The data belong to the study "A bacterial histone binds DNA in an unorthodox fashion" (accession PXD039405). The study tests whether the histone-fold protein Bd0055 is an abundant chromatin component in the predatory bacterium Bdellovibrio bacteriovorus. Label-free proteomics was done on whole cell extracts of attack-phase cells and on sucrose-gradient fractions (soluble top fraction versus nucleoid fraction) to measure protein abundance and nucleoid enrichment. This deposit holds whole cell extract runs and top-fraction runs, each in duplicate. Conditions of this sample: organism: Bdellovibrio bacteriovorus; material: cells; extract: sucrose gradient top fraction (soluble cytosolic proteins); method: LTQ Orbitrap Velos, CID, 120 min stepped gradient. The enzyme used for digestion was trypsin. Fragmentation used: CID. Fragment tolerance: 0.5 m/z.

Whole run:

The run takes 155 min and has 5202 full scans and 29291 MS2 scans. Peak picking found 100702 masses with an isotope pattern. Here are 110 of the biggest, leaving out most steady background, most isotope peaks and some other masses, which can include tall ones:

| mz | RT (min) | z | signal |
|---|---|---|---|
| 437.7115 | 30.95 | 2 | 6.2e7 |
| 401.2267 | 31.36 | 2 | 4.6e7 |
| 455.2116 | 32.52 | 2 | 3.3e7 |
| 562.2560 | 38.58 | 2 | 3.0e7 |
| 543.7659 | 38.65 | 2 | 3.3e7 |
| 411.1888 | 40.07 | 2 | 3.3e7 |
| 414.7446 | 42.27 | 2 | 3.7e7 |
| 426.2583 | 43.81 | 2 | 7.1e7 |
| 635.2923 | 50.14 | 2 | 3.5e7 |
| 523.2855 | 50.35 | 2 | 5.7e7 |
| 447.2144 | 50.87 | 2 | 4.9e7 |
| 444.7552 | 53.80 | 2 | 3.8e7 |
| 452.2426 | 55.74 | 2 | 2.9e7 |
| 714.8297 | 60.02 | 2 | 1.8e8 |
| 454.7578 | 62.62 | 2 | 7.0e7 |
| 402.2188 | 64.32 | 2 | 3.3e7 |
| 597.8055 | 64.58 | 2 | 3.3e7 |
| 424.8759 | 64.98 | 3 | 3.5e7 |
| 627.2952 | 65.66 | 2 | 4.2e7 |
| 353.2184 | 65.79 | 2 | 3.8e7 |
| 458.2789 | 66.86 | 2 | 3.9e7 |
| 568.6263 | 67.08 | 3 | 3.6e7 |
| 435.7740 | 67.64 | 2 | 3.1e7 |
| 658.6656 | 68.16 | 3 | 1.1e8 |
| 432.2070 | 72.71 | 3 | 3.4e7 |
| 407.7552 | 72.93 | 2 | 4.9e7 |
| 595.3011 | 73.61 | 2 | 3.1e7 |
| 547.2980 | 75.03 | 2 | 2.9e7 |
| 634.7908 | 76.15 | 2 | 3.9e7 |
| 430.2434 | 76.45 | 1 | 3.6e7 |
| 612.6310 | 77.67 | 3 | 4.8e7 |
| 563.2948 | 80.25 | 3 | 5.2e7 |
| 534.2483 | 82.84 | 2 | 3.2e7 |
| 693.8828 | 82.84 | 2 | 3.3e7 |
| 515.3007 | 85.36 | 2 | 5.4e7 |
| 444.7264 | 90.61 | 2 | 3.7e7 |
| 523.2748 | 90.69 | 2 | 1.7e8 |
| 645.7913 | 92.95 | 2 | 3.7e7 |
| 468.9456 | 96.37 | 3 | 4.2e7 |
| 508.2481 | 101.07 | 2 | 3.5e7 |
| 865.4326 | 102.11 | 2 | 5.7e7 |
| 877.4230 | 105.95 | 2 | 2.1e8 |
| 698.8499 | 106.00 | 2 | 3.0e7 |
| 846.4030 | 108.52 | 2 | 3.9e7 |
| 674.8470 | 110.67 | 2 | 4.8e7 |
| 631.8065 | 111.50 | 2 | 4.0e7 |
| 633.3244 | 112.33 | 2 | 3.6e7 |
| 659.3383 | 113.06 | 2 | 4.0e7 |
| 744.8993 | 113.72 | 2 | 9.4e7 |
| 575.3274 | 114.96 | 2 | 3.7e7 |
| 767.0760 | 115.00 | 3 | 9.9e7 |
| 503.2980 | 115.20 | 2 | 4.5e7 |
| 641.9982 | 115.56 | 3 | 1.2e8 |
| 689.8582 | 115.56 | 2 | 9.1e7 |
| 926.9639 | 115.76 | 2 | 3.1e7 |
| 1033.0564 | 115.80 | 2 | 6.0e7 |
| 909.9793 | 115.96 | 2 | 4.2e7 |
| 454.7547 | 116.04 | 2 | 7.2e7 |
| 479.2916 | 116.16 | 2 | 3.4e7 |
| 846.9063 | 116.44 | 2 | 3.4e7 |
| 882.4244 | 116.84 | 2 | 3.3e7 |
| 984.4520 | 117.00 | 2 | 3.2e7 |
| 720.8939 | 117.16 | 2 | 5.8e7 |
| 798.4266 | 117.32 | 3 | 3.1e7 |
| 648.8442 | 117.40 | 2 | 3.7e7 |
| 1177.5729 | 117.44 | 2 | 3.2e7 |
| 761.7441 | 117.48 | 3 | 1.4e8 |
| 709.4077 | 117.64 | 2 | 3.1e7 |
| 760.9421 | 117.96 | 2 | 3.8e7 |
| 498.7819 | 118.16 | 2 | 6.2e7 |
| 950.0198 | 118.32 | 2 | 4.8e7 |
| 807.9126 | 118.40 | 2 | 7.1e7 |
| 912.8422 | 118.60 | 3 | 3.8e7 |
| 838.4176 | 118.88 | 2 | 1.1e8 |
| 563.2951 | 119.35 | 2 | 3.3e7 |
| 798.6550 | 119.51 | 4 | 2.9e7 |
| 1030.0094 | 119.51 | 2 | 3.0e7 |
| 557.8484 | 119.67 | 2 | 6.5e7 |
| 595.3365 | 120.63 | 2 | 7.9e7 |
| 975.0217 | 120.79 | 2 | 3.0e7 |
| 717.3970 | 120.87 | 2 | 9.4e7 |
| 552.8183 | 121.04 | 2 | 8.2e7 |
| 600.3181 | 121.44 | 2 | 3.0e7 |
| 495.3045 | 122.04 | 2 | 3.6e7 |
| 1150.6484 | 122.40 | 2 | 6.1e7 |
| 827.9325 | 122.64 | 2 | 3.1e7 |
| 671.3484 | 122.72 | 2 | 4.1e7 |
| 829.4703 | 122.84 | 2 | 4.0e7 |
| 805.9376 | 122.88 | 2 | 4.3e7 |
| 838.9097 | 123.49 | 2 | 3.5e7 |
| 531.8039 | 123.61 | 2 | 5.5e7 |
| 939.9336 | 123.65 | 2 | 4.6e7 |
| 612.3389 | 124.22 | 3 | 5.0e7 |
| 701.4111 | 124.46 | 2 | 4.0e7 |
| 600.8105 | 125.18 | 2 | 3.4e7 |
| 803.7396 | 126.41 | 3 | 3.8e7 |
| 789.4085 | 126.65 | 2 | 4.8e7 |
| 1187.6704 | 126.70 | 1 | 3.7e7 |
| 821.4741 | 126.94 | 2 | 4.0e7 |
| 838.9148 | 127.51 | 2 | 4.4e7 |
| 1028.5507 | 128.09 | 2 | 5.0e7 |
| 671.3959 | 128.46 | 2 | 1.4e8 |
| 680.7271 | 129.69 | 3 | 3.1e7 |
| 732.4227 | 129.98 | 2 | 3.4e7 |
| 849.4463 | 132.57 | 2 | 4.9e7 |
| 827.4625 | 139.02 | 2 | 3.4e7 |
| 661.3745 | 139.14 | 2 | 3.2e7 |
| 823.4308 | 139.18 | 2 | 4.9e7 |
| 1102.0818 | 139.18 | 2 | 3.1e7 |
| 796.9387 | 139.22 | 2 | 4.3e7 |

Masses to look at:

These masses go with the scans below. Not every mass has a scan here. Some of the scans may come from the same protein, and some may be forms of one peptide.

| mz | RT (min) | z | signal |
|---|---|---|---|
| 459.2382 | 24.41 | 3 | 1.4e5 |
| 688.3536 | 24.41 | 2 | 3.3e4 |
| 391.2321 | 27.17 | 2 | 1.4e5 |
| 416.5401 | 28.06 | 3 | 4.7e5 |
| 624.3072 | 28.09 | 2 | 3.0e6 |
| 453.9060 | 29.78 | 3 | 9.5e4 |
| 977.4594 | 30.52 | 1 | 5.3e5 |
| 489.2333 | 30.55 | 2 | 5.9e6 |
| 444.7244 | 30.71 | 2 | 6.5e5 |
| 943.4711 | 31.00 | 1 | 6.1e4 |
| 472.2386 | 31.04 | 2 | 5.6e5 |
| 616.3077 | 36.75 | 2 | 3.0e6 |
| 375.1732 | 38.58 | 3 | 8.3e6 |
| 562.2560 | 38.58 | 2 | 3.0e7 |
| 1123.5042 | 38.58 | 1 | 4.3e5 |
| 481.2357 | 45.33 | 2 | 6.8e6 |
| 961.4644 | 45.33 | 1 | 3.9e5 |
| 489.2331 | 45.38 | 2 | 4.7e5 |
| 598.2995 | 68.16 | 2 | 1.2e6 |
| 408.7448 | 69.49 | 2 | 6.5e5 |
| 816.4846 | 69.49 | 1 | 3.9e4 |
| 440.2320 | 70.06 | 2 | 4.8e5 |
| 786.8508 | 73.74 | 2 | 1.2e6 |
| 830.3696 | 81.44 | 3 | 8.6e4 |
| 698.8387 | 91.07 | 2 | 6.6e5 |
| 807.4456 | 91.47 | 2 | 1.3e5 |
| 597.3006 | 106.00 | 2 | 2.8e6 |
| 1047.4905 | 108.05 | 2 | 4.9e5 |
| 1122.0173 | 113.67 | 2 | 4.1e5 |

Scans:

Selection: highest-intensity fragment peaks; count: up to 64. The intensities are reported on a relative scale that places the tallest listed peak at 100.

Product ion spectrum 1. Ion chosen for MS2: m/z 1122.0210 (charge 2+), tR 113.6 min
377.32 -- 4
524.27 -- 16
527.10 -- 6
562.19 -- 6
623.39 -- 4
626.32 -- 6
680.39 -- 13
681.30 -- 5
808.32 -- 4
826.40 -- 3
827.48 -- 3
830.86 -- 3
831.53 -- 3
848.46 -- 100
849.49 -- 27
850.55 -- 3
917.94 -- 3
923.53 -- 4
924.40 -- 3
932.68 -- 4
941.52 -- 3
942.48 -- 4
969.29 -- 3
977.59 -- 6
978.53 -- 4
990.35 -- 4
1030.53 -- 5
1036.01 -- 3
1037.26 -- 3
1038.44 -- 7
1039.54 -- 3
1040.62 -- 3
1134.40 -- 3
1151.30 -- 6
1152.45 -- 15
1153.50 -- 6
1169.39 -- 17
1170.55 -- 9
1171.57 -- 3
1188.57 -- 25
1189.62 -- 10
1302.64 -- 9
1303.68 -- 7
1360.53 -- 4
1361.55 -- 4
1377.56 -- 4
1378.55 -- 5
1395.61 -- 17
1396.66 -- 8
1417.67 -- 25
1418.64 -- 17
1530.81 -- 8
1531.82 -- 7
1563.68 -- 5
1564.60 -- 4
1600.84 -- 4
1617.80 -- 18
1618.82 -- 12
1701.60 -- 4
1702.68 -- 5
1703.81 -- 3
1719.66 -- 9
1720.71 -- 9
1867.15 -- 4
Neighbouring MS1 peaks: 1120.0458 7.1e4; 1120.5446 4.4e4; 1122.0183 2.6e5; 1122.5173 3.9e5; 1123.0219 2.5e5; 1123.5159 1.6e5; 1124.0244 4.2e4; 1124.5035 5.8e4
Assignments:
ion	m/z
y3	377.32
y4	524.27
y5	623.39
y6	680.39
y8	848.46
y9	977.59
y11	1188.57
y12	1302.64
y13	1417.67
y14	1530.81
y15	1617.80
y17++	932.68
b4	527.10
b5	626.32
b7	826.40
b8	941.52
b10	1169.39
b12	1395.61
b14	1563.68
b16	1719.66
y8-NH3	831.53
y15-NH3	1600.84
b7-H2O	808.32
b9-NH3	1038.44
b10-NH3	1152.45
b12-H2O	1377.56
b12-NH3	1378.55
b16-NH3	1702.68
y6 isotope	681.30
y8 isotope	849.49
y9 isotope	978.53
b9-NH3 isotope	1039.54
b10-NH3 isotope	1153.50
y11 isotope	1189.62
y12 isotope	1303.68
b12 isotope	1396.66
y13 isotope	1418.64
y14 isotope	1531.82
b14 isotope	1564.60
y15 isotope	1618.82
b16-NH3 isotope	1703.81
b16 isotope	1720.71
Interpretation: SYEM(+15.99)VSLDNNPEPAGVFTTR
Confidence: 99%
From: DUF1585 domain-containing protein (Bd2532, Q6MK78)

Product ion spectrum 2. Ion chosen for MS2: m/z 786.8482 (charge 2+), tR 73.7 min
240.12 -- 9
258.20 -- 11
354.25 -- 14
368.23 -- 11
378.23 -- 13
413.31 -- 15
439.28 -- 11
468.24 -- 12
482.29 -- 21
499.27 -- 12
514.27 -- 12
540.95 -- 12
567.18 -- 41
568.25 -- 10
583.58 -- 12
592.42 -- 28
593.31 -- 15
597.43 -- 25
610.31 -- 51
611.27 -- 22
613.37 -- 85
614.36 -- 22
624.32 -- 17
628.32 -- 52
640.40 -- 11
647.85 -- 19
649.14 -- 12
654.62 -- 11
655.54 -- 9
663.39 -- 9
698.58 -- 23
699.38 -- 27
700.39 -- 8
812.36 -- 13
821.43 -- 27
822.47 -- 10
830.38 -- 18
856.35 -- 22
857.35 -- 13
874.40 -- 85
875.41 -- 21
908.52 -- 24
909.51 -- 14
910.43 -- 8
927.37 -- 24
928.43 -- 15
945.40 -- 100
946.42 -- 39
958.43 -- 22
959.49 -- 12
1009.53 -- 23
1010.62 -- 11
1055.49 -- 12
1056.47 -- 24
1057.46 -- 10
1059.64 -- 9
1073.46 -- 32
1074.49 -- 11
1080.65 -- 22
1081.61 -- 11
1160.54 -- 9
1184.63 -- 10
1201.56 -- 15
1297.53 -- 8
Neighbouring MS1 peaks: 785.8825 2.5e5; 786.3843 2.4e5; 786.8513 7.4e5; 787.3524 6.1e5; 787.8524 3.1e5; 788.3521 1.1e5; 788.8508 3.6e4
Assignments:
ion	m/z
y4	413.31
y5	514.27
y8	874.40
y9	945.40
y10	1073.46
y11	1201.56
b6	699.38
b7	830.38
b10	1160.54
b11	1297.53
y3-H2O	258.20
y8-H2O	856.35
y10-H2O	1055.49
y10-NH3	1056.47
b3-H2O	354.25
b4-H2O	482.29
b5-H2O	610.31
b7-H2O	812.36
y6 or b5	628.32
b8-H2O or y9-H2O	927.37
b6 isotope	700.39
y8 isotope	875.41
y9 isotope	946.42
y10-NH3 isotope	1057.46
y10 isotope	1074.49
Interpretation: ELEQQAMDNTHVGT
Confidence: 99%
From: LysM domain-containing protein (Bd0063, Q6MRL4)

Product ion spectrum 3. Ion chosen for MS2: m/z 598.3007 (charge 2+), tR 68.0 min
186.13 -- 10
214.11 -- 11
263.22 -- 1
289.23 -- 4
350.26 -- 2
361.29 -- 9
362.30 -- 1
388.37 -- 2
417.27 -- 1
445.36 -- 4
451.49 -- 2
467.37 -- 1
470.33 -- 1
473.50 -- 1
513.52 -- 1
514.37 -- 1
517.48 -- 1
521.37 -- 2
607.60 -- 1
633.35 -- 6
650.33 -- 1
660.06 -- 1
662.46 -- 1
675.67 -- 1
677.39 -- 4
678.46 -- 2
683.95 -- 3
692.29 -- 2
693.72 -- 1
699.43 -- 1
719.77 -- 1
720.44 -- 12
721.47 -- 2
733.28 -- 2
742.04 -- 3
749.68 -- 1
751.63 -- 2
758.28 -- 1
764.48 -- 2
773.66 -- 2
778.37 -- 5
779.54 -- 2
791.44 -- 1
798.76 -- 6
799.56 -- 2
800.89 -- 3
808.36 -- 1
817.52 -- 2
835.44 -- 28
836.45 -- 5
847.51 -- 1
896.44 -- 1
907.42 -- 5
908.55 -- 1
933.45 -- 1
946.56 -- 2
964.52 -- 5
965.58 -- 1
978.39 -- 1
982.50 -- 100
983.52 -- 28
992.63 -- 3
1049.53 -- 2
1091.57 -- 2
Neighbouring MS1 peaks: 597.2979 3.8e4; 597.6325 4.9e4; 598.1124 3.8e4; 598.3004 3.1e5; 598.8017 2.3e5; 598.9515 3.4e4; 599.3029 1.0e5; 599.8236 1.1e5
Assignments:
ion	m/z
y3	289.23
y5	445.36
y8	720.44
y9	835.44
y10	982.50
b2	214.11
b3	361.29
b9	907.42
y10-H2O	964.52
b7-H2O	733.28
a2	186.13
b3 isotope	362.30
y8 isotope	721.47
y9 isotope	836.45
b9 isotope	908.55
y10 isotope	983.52
Interpretation: NVFDSSTGVAAK
Confidence: 99%
From: DUF1585 domain-containing protein (Bd2532, Q6MK78)

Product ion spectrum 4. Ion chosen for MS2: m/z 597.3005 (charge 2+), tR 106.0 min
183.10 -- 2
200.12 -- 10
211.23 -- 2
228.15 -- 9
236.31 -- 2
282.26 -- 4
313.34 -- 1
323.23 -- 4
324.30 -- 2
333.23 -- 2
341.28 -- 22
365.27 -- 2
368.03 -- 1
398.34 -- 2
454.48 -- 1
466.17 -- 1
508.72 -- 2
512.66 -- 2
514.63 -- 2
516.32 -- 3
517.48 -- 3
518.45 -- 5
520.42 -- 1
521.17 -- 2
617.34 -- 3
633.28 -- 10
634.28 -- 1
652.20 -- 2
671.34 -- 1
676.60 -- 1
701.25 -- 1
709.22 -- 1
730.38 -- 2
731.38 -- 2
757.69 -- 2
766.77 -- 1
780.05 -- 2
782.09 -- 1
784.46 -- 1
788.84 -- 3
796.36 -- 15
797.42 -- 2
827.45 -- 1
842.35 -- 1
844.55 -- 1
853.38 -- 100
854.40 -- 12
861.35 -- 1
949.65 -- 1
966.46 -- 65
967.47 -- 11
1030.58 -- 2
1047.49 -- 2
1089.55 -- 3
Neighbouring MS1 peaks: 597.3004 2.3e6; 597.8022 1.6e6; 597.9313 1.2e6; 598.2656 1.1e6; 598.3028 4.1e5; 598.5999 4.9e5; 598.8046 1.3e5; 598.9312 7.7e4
Assignments:
ion	m/z
y2	333.23
y4	518.45
y5	633.28
y6	796.36
y7	853.38
y8	966.46
b2	228.15
b3	341.28
b4	398.34
b9	1047.49
b3-H2O	323.23
a2	200.12
y5 isotope	634.28
y6 isotope	797.42
y7 isotope	854.40
y8 isotope	967.47
Interpretation: NLLGYDNAWK
Confidence: 99%
From: LysM domain-containing protein (Bd0063, Q6MRL4)

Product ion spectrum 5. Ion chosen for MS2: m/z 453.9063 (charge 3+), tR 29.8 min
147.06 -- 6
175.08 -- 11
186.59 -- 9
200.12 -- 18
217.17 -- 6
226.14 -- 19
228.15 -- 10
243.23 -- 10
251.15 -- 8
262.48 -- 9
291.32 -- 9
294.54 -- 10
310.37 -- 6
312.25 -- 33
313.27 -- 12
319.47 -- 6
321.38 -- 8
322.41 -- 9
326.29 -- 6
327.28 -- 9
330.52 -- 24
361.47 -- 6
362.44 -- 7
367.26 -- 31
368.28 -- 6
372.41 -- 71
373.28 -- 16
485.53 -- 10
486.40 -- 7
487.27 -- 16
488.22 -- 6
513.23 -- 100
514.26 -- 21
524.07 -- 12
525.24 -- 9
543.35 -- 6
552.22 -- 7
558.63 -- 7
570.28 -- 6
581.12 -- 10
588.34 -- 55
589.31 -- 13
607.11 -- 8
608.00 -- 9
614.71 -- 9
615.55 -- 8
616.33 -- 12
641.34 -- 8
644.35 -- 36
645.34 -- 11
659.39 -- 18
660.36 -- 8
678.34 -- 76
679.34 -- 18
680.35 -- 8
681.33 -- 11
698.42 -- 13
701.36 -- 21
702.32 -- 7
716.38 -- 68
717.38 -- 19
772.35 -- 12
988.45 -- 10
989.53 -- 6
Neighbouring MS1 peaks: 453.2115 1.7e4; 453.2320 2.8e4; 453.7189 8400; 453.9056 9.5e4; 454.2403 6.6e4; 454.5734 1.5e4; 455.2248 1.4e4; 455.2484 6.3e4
Assignments:
ion	m/z
y1	147.06
y3	372.41
y3++	186.59
y4	487.27
y5	588.34
y6	659.39
y6++	330.52
y7	716.38
b4	513.23
b5	644.35
b6	701.36
b7	772.35
b9	988.45
b10++	543.35
y5-H2O	570.28
y6-H2O	641.34
y7-H2O	698.42
a2	243.23
a5	616.33
y3 isotope	373.28
y4 isotope	488.22
b4 isotope	514.26
y5 isotope	589.31
b5 isotope	645.34
y6 isotope	660.36
b6 isotope	702.32
y7 isotope	717.38
b9 isotope	989.53
Interpretation: NREIMGATDPKK
Confidence: 99%
From: Nucleoside diphosphate kinase (ndk, Q6MGU4)

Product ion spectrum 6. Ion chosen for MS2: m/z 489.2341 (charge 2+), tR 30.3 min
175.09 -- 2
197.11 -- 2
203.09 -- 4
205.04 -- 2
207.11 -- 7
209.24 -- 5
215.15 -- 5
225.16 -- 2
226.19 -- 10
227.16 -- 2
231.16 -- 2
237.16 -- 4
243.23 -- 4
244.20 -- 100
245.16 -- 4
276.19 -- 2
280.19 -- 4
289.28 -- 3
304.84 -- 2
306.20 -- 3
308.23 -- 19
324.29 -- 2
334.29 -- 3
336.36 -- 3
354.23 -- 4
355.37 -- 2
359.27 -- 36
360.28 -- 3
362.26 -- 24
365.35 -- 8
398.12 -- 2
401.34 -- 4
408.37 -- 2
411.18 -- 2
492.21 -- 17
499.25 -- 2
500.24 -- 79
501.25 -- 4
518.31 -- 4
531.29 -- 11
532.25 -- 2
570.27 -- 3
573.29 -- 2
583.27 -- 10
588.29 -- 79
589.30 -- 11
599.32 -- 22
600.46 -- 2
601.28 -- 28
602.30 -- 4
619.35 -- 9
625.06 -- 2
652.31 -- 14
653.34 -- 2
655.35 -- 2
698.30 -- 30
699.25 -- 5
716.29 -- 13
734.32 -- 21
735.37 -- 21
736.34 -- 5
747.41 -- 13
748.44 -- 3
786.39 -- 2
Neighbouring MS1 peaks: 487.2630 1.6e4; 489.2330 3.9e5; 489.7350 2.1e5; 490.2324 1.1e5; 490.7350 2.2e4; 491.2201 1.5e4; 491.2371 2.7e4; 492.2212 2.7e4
Assignments:
ion	m/z
y2	244.20
y3	359.27
y5	531.29
y6	588.29
y7	735.37
b2	243.23
b5	518.31
b6	619.35
b7	734.32
y2-H2O	226.19
y6-H2O	570.27
b2-H2O	225.16
b5-H2O	500.24
b6-H2O	601.28
b7-H2O	716.29
a2	215.15
a3	362.26
y3 isotope	360.28
b5-H2O isotope	501.25
y5 isotope	532.25
y6 isotope	589.30
b6-H2O isotope	602.30
y7 isotope	736.34
Interpretation: EIM(+15.99)GATDPK
Confidence: 99%
From: Nucleoside diphosphate kinase (ndk, Q6MGU4)

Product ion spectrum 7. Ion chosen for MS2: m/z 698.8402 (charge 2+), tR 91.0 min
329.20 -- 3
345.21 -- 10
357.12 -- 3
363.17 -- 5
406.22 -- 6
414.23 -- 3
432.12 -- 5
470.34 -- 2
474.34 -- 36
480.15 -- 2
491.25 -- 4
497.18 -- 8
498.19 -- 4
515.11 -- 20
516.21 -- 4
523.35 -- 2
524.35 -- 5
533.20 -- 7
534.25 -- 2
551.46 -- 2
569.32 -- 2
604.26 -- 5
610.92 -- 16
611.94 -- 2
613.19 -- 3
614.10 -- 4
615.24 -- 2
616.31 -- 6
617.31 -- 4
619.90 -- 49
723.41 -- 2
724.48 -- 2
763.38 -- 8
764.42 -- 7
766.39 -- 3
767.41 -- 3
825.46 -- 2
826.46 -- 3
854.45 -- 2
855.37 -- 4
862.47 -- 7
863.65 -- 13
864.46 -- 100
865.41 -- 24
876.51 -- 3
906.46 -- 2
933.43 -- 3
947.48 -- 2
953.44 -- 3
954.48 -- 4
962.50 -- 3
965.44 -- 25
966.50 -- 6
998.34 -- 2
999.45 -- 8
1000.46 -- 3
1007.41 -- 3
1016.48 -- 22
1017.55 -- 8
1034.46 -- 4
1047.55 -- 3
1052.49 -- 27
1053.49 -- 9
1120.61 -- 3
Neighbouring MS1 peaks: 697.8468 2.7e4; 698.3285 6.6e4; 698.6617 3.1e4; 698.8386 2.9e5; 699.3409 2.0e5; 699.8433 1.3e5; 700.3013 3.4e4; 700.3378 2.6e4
Assignments:
ion	m/z
y3	363.17
y4	491.25
y5	604.26
y6	767.41
y7	864.46
y8	965.44
y9	1052.49
y10++	619.90
b3	345.21
b4	432.12
b5	533.20
b8	906.46
y8-H2O	947.48
y8-H2O++	474.34
y10-H2O++	610.92
b4-H2O	414.23
b5-H2O	515.11
b9-H2O	1016.48
b5 isotope	534.25
y7 isotope	865.41
y8 isotope	966.50
y9 isotope	1053.49
Interpretation: SAWSTPYLQSEK
Confidence: 99%
From: DUF1585 domain-containing protein (Bd2532, Q6MK78)

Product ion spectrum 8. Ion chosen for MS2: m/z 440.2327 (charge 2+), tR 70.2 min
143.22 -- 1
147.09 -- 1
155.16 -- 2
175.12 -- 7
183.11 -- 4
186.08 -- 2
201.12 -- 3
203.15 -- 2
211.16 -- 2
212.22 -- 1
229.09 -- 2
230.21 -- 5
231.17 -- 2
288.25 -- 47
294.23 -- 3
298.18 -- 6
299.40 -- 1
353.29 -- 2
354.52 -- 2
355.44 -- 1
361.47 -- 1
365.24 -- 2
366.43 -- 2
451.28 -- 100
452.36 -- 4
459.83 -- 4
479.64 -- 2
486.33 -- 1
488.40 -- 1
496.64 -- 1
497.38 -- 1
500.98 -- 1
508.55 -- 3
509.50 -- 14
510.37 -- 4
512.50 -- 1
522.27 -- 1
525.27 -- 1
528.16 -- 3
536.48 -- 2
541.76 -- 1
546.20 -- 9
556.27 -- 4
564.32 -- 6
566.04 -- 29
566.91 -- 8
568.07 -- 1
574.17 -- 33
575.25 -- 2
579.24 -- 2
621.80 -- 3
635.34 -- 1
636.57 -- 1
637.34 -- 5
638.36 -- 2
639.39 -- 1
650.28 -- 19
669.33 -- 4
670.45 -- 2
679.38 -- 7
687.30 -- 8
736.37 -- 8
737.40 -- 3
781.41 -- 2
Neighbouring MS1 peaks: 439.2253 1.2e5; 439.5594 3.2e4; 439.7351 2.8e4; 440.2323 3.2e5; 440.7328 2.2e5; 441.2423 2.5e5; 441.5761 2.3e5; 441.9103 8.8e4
Assignments:
ion	m/z
y1	175.12
y2	288.25
y3	451.28
y5	679.38
b2	201.12
b2-H2O	183.11
b3-H2O	298.18
b5-H2O	574.17
b6-H2O	687.30
y3 isotope	452.36
b5-H2O isotope	575.25
Interpretation: EADLYLR
Confidence: 90%
From: AgmX/PglI C-terminal domain-containing protein (Bd1476, Q6MMZ3)

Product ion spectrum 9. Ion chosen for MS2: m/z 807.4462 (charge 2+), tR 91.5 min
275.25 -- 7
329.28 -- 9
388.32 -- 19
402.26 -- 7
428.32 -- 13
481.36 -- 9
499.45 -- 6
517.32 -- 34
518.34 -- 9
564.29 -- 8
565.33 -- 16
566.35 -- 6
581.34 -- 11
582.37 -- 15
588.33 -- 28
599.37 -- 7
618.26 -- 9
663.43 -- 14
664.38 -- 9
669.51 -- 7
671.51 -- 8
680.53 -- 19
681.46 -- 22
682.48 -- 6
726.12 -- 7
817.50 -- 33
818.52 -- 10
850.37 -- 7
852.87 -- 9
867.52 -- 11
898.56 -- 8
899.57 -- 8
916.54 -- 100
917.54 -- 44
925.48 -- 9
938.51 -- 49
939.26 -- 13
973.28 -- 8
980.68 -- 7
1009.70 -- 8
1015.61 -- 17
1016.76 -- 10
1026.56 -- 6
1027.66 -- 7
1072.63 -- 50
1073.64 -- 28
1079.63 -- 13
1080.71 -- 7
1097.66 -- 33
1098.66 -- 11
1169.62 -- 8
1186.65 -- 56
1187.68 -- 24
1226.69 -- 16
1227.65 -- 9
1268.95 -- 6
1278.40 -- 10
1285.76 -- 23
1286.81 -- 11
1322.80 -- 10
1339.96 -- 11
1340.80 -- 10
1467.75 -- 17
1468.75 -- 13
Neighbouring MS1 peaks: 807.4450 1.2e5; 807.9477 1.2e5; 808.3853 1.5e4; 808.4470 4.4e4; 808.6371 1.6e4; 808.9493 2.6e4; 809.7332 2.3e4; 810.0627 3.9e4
Assignments:
ion	m/z
y2	275.25
y3	388.32
y4	517.32
y5	588.33
y7	817.50
y8	916.54
y9	1015.61
y10	1072.63
y11	1186.65
y12	1285.76
b3	329.28
b4	428.32
b6	599.37
b9	925.48
b10	1026.56
b11	1097.66
b12	1226.69
b14	1467.75
y6-H2O	671.51
y8-H2O	898.56
y11-NH3	1169.62
b6-H2O	581.34
b6-NH3	582.37
b7-NH3	681.46
b10-NH3	1009.70
b11-H2O	1079.63
b13-NH3	1322.80
y4 isotope	518.34
b7-NH3 isotope	682.48
y7 isotope	818.52
y8 isotope	917.54
y9 isotope	1016.76
y10 isotope	1073.64
b11 isotope	1098.66
y11 isotope	1187.68
b12 isotope	1227.65
y12 isotope	1286.81
b14 isotope	1468.75
Interpretation: SLQVNGVVQTAEIQK
Confidence: 99%
From: Cytochrome c domain-containing protein (Bd2528, Q6MK82)

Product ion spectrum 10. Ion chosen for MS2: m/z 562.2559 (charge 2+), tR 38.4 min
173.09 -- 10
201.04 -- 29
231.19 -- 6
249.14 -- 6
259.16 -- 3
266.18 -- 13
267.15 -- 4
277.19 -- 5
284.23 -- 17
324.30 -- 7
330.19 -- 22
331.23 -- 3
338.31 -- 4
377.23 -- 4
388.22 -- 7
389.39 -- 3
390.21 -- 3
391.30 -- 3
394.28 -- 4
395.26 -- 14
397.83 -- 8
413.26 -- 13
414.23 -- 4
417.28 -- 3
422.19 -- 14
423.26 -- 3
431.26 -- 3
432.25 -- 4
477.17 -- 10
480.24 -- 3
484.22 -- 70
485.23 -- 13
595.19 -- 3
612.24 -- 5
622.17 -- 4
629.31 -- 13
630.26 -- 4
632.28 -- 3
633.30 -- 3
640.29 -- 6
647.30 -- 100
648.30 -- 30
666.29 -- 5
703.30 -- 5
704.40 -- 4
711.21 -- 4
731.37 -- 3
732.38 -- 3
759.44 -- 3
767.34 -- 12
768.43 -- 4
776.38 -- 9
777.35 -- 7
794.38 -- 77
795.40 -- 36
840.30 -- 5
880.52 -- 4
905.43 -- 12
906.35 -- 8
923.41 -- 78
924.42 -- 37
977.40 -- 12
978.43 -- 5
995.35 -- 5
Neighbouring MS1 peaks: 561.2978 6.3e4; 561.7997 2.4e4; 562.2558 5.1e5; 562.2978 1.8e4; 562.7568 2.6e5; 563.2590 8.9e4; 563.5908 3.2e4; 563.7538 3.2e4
Assignments:
ion	m/z
y2	284.23
y3	413.26
y4	484.22
y5	647.30
y6	794.38
y6++	397.83
y7	923.41
b2	201.04
b3	330.19
b4	477.17
b5	640.29
b6	711.21
b7	840.30
b8	977.40
y2-H2O	266.18
y3-H2O	395.26
y5-H2O	629.31
y6-H2O	776.38
y7-H2O	905.43
b5-H2O	622.17
a2	173.09
a5	612.24
y3 isotope	414.23
y4 isotope	485.23
y5 isotope	648.30
y6 isotope	795.40
y7 isotope	924.42
b8 isotope	978.43
Interpretation: AEEFYAEHK
Confidence: 99%
From: Nucleoside diphosphate kinase (ndk, Q6MGU4)

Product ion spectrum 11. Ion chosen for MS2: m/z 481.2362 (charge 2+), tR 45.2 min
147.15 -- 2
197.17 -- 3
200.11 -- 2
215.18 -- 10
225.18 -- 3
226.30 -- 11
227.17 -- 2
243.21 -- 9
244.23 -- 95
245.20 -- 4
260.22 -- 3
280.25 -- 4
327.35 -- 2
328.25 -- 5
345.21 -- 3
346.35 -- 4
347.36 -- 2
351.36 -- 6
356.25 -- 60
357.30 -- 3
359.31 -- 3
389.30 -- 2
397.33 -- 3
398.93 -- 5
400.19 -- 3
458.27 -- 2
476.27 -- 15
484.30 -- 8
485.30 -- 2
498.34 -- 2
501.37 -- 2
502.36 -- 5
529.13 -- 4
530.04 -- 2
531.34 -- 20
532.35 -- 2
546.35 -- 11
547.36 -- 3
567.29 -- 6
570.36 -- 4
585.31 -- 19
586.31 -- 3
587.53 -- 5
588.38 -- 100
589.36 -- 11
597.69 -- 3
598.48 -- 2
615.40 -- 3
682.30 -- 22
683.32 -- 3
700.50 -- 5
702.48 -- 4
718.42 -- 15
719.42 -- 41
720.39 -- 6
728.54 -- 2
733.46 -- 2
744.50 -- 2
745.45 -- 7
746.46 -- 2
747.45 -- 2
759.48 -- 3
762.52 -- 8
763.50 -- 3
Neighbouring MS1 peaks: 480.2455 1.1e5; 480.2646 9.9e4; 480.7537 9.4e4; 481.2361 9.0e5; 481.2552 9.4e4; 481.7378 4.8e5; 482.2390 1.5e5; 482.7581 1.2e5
Relative to scan 6, the neutral mass is about 16.00 Da lighter. The peaks in common include scan 6's b2, y2, y3, y5 and y6. Shifted by that mass: that scan's b5 to 502.36, b7 to 718.42, y7 to 719.42.
Assignments:
ion	m/z
y1	147.15
y2	244.23
y3	359.31
y5	531.34
y6	588.38
y7	719.42
b2	243.21
b5	502.36
b7	718.42
y2-H2O	226.30
y6-H2O	570.36
b2-H2O	225.18
b3-H2O	356.25
b5-H2O	484.30
b6-H2O	585.31
a2	215.18
b3-H2O isotope	357.30
b5-H2O isotope	485.30
y5 isotope	532.35
b6-H2O isotope	586.31
y6 isotope	589.36
y7 isotope	720.39
Interpretation: EIMGATDPK
Confidence: 99%
From: Nucleoside diphosphate kinase (ndk, Q6MGU4)

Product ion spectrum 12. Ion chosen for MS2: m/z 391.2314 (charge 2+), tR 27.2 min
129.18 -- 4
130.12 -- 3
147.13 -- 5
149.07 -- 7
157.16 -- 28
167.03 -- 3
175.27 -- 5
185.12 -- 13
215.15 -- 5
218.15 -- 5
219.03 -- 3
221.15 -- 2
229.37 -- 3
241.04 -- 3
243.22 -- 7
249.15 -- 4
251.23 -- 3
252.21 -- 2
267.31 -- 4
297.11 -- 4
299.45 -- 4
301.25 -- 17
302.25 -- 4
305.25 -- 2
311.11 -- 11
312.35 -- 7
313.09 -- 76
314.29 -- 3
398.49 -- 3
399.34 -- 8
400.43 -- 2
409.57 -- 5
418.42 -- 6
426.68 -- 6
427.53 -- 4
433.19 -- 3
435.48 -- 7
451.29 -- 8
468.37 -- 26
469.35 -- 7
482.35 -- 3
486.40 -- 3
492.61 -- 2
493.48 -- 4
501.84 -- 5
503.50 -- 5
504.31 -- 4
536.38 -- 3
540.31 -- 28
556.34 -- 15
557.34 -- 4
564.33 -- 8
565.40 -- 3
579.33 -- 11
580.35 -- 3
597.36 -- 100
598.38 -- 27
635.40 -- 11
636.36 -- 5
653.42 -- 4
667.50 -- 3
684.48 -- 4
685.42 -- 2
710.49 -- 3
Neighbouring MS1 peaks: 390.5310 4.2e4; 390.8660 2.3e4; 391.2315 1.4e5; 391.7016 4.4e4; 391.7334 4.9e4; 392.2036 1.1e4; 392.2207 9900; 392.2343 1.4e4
Assignments:
ion	m/z
y1	147.13
y2	218.15
y4	468.37
y5	597.36
y6	710.49
b2	185.12
b5	564.33
b6	635.40
y1-H2O	129.18
y5-H2O	579.33
a2	157.16
y4 isotope	469.35
b5 isotope	565.40
y5 isotope	598.38
b6 isotope	636.36
Interpretation: AIEHIAK
Confidence: 99%
From: Aspartyl/glutamyl-tRNA(Asn/Gln) amidotransferase subunit C (gatC, Q6MRL8)

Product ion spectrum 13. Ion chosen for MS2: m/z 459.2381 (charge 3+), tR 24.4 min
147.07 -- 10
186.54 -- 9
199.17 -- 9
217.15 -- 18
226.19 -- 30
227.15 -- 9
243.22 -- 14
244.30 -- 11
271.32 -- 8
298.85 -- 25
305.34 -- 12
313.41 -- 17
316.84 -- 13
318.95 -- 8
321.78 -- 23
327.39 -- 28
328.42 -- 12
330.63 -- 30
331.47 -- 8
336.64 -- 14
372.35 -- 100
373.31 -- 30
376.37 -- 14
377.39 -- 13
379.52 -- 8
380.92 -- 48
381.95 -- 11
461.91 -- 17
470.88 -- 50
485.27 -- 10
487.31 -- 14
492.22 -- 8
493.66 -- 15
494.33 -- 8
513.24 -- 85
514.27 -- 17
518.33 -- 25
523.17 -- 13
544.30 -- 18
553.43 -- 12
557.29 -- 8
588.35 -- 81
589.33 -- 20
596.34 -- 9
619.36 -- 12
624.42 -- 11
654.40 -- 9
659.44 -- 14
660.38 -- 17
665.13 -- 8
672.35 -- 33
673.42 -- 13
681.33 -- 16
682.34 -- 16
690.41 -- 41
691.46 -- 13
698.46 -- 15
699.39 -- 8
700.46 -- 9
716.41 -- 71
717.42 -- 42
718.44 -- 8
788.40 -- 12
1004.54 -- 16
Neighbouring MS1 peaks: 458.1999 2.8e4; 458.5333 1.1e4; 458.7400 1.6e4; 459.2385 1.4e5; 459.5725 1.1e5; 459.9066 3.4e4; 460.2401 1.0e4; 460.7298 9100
Against scan 5, this peptide measures about 16.00 Da heavier. Shared peaks include scan 5's b4, y1, y3, y4, y5, y6 and y7. Shifted by that mass: that scan's b5 to 660.38, b7 to 788.40, b9 to 1004.54.
Assignments:
ion	m/z
y1	147.07
y3	372.35
y4	487.31
y5	588.35
y6	659.44
y7	716.41
y10++	553.43
b2	271.32
b4	513.24
b5	660.38
b7	788.40
b9	1004.54
a2	243.22
y6++ or b5++	330.63
y3 isotope	373.31
b4 isotope	514.27
y5 isotope	589.33
Interpretation: NREIM(+15.99)GATDPKK
Confidence: 99%
From: Nucleoside diphosphate kinase (ndk, Q6MGU4)

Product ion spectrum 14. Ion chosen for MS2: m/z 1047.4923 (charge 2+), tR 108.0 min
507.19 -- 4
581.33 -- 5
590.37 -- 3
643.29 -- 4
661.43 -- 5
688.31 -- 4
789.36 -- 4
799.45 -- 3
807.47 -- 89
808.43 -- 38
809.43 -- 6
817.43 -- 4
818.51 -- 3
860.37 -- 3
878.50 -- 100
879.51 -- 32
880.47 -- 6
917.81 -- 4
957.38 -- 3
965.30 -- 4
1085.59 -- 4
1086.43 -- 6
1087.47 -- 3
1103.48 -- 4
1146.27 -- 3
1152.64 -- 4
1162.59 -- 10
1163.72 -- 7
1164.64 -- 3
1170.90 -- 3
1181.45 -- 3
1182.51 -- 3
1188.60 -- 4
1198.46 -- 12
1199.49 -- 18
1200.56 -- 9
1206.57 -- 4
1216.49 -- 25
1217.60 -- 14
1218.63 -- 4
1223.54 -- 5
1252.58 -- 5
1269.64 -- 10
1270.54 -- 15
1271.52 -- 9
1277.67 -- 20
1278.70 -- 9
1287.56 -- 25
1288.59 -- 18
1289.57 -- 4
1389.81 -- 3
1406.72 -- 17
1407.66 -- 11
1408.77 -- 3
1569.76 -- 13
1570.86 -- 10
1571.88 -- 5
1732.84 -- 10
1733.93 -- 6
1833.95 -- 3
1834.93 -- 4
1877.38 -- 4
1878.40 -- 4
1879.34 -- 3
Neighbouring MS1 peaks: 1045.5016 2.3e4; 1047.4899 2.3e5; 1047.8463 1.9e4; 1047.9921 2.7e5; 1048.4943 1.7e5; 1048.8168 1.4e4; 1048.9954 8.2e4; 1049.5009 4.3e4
Assignments:
ion	m/z
y5	581.33
y7	807.47
y8	878.50
y11	1162.59
y12	1277.67
y13	1406.72
y14	1569.76
y15	1732.84
y16	1833.95
b5	688.31
b6	817.43
b9	1103.48
b10	1216.49
b11	1287.56
b4-H2O	507.19
b6-H2O	799.45
b9-H2O	1085.59
b9-NH3	1086.43
b10-H2O	1198.46
b10-NH3	1199.49
b11-H2O	1269.64
b11-NH3	1270.54
a10	1188.60
y7 isotope	808.43
y8 isotope	879.51
b9-NH3 isotope	1087.47
y11 isotope	1163.72
b10-NH3 isotope	1200.56
b10 isotope	1217.60
b11-NH3 isotope	1271.52
y12 isotope	1278.70
b11 isotope	1288.59
y13 isotope	1407.66
y14 isotope	1570.86
y15 isotope	1733.93
y16 isotope	1834.93
Interpretation: M(+15.99)ITYYEDNGIAPETYVAK
Confidence: 99%
From: LysM domain-containing protein (Bd0063, Q6MRL4)

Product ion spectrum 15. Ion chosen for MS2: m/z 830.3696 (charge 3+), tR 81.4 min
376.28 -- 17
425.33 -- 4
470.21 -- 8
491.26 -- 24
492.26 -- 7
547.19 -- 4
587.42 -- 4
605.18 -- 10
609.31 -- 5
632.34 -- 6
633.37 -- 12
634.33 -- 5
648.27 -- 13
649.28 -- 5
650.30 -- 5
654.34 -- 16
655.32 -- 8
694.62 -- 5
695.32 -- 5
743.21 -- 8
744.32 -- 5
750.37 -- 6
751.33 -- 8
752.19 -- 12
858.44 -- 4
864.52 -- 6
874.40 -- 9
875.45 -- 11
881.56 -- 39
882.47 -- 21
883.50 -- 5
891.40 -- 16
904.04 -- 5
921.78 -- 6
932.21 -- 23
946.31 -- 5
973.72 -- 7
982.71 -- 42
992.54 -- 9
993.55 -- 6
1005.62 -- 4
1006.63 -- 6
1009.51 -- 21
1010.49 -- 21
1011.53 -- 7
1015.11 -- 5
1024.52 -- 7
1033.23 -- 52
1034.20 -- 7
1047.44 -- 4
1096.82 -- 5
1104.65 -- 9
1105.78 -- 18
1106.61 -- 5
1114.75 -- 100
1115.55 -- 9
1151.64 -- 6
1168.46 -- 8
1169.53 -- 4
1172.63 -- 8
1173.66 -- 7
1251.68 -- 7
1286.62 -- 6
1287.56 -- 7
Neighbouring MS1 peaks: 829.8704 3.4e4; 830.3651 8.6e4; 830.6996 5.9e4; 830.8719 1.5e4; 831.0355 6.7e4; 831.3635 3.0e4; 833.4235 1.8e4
Assignments:
ion	m/z
y4	547.19
y5	648.27
y7	875.45
y9	1047.44
y10	1104.65
y11	1251.68
y13++	752.19
y15++	881.56
y16++	932.21
y17++	982.71
y18++	1033.23
y19++	1114.75
b3	425.33
y7-NH3	858.44
y19-H2O++	1105.78
b5-H2O	609.31
y5 isotope	649.28
Interpretation: NM(+15.99)YTTTC(+57.02)VNHFGTANITDQER
Confidence: 90%
From: DUF1585 domain-containing protein (Bd2532, Q6MK78)

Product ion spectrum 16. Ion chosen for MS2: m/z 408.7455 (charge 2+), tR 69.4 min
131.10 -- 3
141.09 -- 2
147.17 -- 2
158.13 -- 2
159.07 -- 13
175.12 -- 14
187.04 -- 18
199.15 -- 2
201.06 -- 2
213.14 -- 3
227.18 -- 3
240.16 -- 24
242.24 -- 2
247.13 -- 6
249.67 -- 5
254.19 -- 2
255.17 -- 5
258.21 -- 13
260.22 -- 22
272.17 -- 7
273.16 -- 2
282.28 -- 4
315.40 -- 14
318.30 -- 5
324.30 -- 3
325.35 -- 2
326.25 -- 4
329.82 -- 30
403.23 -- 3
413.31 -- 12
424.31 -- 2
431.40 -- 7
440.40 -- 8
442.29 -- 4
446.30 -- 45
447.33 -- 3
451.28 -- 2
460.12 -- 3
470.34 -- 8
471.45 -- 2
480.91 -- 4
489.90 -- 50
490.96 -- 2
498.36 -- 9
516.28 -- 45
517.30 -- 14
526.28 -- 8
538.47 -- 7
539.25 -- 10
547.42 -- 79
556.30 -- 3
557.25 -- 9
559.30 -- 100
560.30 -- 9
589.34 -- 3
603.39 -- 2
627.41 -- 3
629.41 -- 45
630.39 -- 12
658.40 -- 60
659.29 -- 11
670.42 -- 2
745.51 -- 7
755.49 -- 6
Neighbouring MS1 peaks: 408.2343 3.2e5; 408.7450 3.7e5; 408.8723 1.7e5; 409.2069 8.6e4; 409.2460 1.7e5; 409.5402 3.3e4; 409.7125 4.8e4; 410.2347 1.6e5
Assignments:
ion	m/z
y1	147.17
y2	260.22
y4	446.30
y5	559.30
y6	658.40
y6++	329.82
y7	745.51
b2	159.07
b3	258.21
b5	442.29
b6	557.25
b7	670.42
y2-H2O	242.24
b2-H2O	141.09
b3-H2O	240.16
b5-H2O	424.31
b6-H2O	539.25
a2	131.10
y4 isotope	447.33
y5 isotope	560.30
y6 isotope	659.29
Interpretation: ASVLADIK
Confidence: 99%
From: DUF1585 domain-containing protein (Bd2532, Q6MK78)

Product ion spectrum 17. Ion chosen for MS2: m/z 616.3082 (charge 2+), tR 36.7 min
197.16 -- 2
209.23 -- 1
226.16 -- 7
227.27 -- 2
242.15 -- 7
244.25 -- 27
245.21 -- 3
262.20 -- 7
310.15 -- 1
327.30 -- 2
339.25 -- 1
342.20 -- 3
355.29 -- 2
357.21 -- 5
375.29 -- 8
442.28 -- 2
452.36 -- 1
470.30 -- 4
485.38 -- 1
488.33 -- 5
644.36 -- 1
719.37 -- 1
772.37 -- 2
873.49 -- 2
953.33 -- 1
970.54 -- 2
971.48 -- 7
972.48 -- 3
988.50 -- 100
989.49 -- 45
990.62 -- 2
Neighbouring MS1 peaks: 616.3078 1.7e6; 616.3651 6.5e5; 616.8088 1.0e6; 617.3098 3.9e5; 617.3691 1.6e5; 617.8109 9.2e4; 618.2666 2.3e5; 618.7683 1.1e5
Compared with scan 5, the neutral mass is about 128.10 Da lighter. Shared peaks include that scan's b5, b7 and b9. Shifted by that mass: that scan's y3 to 244.25 (y2 here).
Assignments:
ion	m/z
y2	244.25
b5	644.36
b7	772.37
b8	873.49
b9	988.50
y2-H2O	226.16
y3-NH3	342.20
y4-H2O	442.28
b9-NH3	971.48
b9-NH3 isotope	972.48
b9 isotope	989.49
Interpretation: NREIMGATDPK
Confidence: 99%
From: Nucleoside diphosphate kinase (ndk, Q6MGU4)

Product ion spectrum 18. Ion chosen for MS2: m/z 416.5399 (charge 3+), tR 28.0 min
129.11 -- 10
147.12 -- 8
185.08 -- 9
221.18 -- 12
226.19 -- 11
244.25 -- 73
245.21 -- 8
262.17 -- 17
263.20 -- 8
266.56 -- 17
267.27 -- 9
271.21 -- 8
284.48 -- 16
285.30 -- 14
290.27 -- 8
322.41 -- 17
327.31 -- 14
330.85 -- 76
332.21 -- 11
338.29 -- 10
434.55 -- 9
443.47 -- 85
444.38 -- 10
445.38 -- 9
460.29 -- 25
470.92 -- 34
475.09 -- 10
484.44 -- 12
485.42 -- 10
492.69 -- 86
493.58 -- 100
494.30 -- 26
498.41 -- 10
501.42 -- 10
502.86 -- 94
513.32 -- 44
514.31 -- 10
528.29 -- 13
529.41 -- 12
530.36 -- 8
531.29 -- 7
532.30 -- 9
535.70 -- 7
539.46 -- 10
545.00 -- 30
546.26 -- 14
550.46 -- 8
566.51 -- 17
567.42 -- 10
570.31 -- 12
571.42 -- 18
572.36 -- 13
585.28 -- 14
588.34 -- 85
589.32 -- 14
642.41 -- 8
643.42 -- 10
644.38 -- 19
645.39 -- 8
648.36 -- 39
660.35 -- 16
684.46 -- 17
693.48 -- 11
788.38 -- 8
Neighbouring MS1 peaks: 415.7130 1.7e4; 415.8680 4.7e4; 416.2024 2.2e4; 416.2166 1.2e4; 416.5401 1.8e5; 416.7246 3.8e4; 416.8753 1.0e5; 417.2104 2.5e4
Relative to scan 17, this peptide measures about 16.00 Da heavier. The peaks in common include scan 17's y2. Moved by the same mass: that scan's b5 to 660.35, b7 to 788.38.
Assignments:
ion	m/z
y1	147.12
y2	244.25
y4	460.29
y6	588.34
b2	271.21
b4	513.32
b5	660.35
b5++	330.85
b7	788.38
b9++	502.86
y1-H2O	129.11
y2-H2O	226.19
b5-H2O	642.41
b4 isotope	514.31
y6 isotope	589.32
Interpretation: NREIM(+15.99)GATDPK
Confidence: 99%
From: Nucleoside diphosphate kinase (ndk, Q6MGU4)

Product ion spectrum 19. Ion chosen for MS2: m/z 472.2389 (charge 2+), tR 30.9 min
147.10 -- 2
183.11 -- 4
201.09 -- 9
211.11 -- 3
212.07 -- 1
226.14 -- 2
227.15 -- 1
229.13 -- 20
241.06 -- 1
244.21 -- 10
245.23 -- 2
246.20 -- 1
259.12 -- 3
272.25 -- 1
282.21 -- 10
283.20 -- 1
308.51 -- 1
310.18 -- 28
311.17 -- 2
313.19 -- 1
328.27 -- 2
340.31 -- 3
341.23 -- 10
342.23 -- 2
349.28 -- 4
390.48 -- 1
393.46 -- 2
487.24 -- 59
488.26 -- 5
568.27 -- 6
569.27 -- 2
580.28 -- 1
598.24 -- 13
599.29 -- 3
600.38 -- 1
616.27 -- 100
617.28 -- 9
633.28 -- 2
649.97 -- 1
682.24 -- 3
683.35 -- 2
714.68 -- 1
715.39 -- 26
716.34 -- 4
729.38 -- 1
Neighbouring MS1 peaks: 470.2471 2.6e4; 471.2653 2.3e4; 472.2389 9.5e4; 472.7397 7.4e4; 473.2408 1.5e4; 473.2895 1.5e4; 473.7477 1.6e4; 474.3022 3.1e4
Assignments:
ion	m/z
y1	147.10
y2	244.21
y4	487.24
y5	616.27
y6	715.39
b2	229.13
y2-H2O	226.14
y3-H2O	340.31
y3-NH3	341.23
y5-H2O	598.24
y6-H2O++	349.28
b2-H2O	211.11
b3-H2O	310.18
b5-H2O	568.27
b6-H2O	682.24
a2	201.09
y4 isotope	488.26
b5-H2O isotope	569.27
y5 isotope	617.28
y6 isotope	716.34
Interpretation: EVVEENPK
Confidence: 99%
From: Cytochrome c domain-containing protein (Bd2528, Q6MK82)

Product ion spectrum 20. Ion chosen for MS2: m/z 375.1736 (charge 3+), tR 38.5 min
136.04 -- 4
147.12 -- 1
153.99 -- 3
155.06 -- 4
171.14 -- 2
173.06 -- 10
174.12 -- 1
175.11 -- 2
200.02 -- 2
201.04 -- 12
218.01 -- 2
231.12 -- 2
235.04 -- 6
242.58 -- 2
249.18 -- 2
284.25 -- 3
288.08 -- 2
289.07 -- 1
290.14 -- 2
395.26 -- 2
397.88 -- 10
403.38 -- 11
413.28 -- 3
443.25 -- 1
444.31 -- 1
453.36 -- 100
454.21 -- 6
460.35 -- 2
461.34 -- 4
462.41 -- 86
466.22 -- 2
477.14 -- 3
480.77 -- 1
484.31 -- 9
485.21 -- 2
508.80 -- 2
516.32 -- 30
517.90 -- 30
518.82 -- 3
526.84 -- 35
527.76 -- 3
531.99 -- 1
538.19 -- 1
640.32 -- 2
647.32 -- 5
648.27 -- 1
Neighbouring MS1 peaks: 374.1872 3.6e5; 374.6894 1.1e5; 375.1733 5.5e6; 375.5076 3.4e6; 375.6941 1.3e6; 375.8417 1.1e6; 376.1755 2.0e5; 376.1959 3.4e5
Same neutral mass as scan 10, at another charge and at about the same time. Shared peaks include scan 10's b2, b4, b5, y2, y3, y4, y5 and y6++.
Assignments:
ion	m/z
y2	284.25
y3	413.28
y4	484.31
y5	647.32
y6++	397.88
y7++	462.41
y8++	526.84
b2	201.04
b4	477.14
b5	640.32
y3-H2O	395.26
y7-H2O++	453.36
y8-H2O++	517.90
a2	173.06
imm Y	136.04
y4 isotope	485.21
y5 isotope	648.27
Interpretation: AEEFYAEHK
Confidence: 99%
From: Nucleoside diphosphate kinase (ndk, Q6MGU4)

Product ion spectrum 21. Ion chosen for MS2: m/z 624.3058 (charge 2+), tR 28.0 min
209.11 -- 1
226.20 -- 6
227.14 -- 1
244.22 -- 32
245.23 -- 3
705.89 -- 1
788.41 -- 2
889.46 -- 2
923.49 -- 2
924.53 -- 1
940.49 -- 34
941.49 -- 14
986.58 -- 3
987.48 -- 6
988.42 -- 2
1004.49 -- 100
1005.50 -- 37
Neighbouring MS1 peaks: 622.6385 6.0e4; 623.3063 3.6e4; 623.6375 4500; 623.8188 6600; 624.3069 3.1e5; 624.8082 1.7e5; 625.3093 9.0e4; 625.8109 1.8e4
Relative to scan 17, this peptide measures about 16.00 Da heavier. Recurring here: that scan's y2. Shifted by that mass: that scan's b7 to 788.41, b8 to 889.46, b9 to 1004.49.
Assignments:
ion	m/z
y2	244.22
b7	788.41
b8	889.46
b9	1004.49
y2-H2O	226.20
b9-H2O	986.58
b9-NH3	987.48
b9-NH3 isotope	988.42
b9 isotope	1005.50
Interpretation: NREIM(+15.99)GATDPK
Confidence: 90%
From: Nucleoside diphosphate kinase (ndk, Q6MGU4)

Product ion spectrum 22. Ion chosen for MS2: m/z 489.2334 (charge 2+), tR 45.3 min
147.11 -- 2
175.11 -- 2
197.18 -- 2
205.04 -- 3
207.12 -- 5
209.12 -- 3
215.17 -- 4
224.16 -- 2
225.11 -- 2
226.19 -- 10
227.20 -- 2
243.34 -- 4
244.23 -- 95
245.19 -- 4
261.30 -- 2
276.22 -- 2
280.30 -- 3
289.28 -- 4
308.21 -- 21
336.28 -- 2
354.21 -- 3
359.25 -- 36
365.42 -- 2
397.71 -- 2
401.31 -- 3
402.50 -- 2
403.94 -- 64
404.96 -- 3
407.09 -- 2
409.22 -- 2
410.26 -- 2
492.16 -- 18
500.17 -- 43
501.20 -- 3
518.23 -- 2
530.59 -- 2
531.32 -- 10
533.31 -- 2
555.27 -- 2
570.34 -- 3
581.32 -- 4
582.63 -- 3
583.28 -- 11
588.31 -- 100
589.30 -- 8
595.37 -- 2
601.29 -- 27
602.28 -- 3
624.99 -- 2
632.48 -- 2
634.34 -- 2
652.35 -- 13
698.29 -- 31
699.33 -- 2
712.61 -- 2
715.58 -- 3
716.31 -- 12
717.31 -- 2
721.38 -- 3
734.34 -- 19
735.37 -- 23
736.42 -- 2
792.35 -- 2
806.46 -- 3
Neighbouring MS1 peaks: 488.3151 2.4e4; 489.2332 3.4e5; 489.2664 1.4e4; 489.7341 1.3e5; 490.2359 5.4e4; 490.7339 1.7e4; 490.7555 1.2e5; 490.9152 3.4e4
The same precursor as scan 6, but 15 min later. Shared peaks include scan 6's b5, b7, y2, y3, y5, y6 and y7.
Assignments:
ion	m/z
y1	147.11
y2	244.23
y3	359.25
y5	531.32
y6	588.31
y7	735.37
b5	518.23
b7	734.34
y2-H2O	226.19
y6-H2O	570.34
b5-H2O	500.17
b6-H2O	601.29
b7-H2O	716.31
a2	215.17
b5-H2O isotope	501.20
y6 isotope	589.30
b6-H2O isotope	602.28
y7 isotope	736.42
Interpretation: EIM(+15.99)GATDPK
Confidence: 99%
From: Nucleoside diphosphate kinase (ndk, Q6MGU4)

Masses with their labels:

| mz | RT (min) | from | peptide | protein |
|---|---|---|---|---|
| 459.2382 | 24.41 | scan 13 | NREIM(+15.99)GATDPKK | ndk |
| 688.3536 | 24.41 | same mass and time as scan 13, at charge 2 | NREIM(+15.99)GATDPKK | ndk |
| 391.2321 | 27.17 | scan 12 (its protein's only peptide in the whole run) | AIEHIAK | gatC (rests on one peptide) |
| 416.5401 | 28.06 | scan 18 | NREIM(+15.99)GATDPK | ndk |
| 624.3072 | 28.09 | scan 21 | NREIM(+15.99)GATDPK | ndk |
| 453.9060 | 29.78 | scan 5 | NREIMGATDPKK | ndk |
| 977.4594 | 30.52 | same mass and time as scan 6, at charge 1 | EIM(+15.99)GATDPK | ndk |
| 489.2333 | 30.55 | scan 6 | EIM(+15.99)GATDPK | ndk |
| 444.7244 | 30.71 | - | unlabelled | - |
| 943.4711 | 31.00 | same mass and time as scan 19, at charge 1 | EVVEENPK | Cytochrome c domain-containing protein (Q6MK82) |
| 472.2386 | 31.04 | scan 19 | EVVEENPK | Cytochrome c domain-containing protein (Q6MK82) |
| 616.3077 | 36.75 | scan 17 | NREIMGATDPK | ndk |
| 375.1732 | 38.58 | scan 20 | AEEFYAEHK | ndk |
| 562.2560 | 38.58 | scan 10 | AEEFYAEHK | ndk |
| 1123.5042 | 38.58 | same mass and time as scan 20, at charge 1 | AEEFYAEHK | ndk |
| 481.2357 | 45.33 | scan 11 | EIMGATDPK | ndk |
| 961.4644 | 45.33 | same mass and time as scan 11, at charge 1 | EIMGATDPK | ndk |
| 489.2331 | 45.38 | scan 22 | EIM(+15.99)GATDPK | ndk |
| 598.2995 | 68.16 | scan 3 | NVFDSSTGVAAK | DUF1585 domain-containing protein (Q6MK78) |
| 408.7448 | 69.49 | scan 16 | ASVLADIK | DUF1585 domain-containing protein (Q6MK78) |
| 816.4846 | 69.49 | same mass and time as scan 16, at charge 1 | ASVLADIK | DUF1585 domain-containing protein (Q6MK78) |
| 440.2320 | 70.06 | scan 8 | EADLYLR | AgmX/PglI C-terminal domain-containing protein (Q6MMZ3) |
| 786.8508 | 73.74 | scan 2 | ELEQQAMDNTHVGT | LysM domain-containing protein (Q6MRL4) |
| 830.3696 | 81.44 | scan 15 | NM(+15.99)YTTTC(+57.02)VNHFGTANITDQER | DUF1585 domain-containing protein (Q6MK78) |
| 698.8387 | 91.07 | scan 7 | SAWSTPYLQSEK | DUF1585 domain-containing protein (Q6MK78) |
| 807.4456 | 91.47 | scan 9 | SLQVNGVVQTAEIQK | Cytochrome c domain-containing protein (Q6MK82) |
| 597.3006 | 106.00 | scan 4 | NLLGYDNAWK | LysM domain-containing protein (Q6MRL4) |
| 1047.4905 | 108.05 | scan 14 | M(+15.99)ITYYEDNGIAPETYVAK | LysM domain-containing protein (Q6MRL4) |
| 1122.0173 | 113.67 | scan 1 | SYEM(+15.99)VSLDNNPEPAGVFTTR | DUF1585 domain-containing protein (Q6MK78) |

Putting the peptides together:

- Scans 1, 3, 7, 15 and 16: 5 peptides of DUF1585 domain-containing protein (Bd2532, Q6MK78). These scans cover residues 171-202, 385-392, 402-422 and 491-502 of its 616 residues.
- Scans 2, 4 and 14: 3 peptides of LysM domain-containing protein (Bd0063, Q6MRL4). These scans cover residues 250-267, 278-287 and 446-459 of its 459 residues.
- Scans 5, 6, 10, 11, 13, 17, 18, 20, 21 and 22: 4 peptides of Nucleoside diphosphate kinase (ndk, Q6MGU4). These scans cover residues 47-55 and 86-97 of its 141 residues.
- Scans 9 and 19: 2 peptides of Cytochrome c domain-containing protein (Bd2528, Q6MK82). These scans cover residues 177-191 and 263-270 of its 356 residues.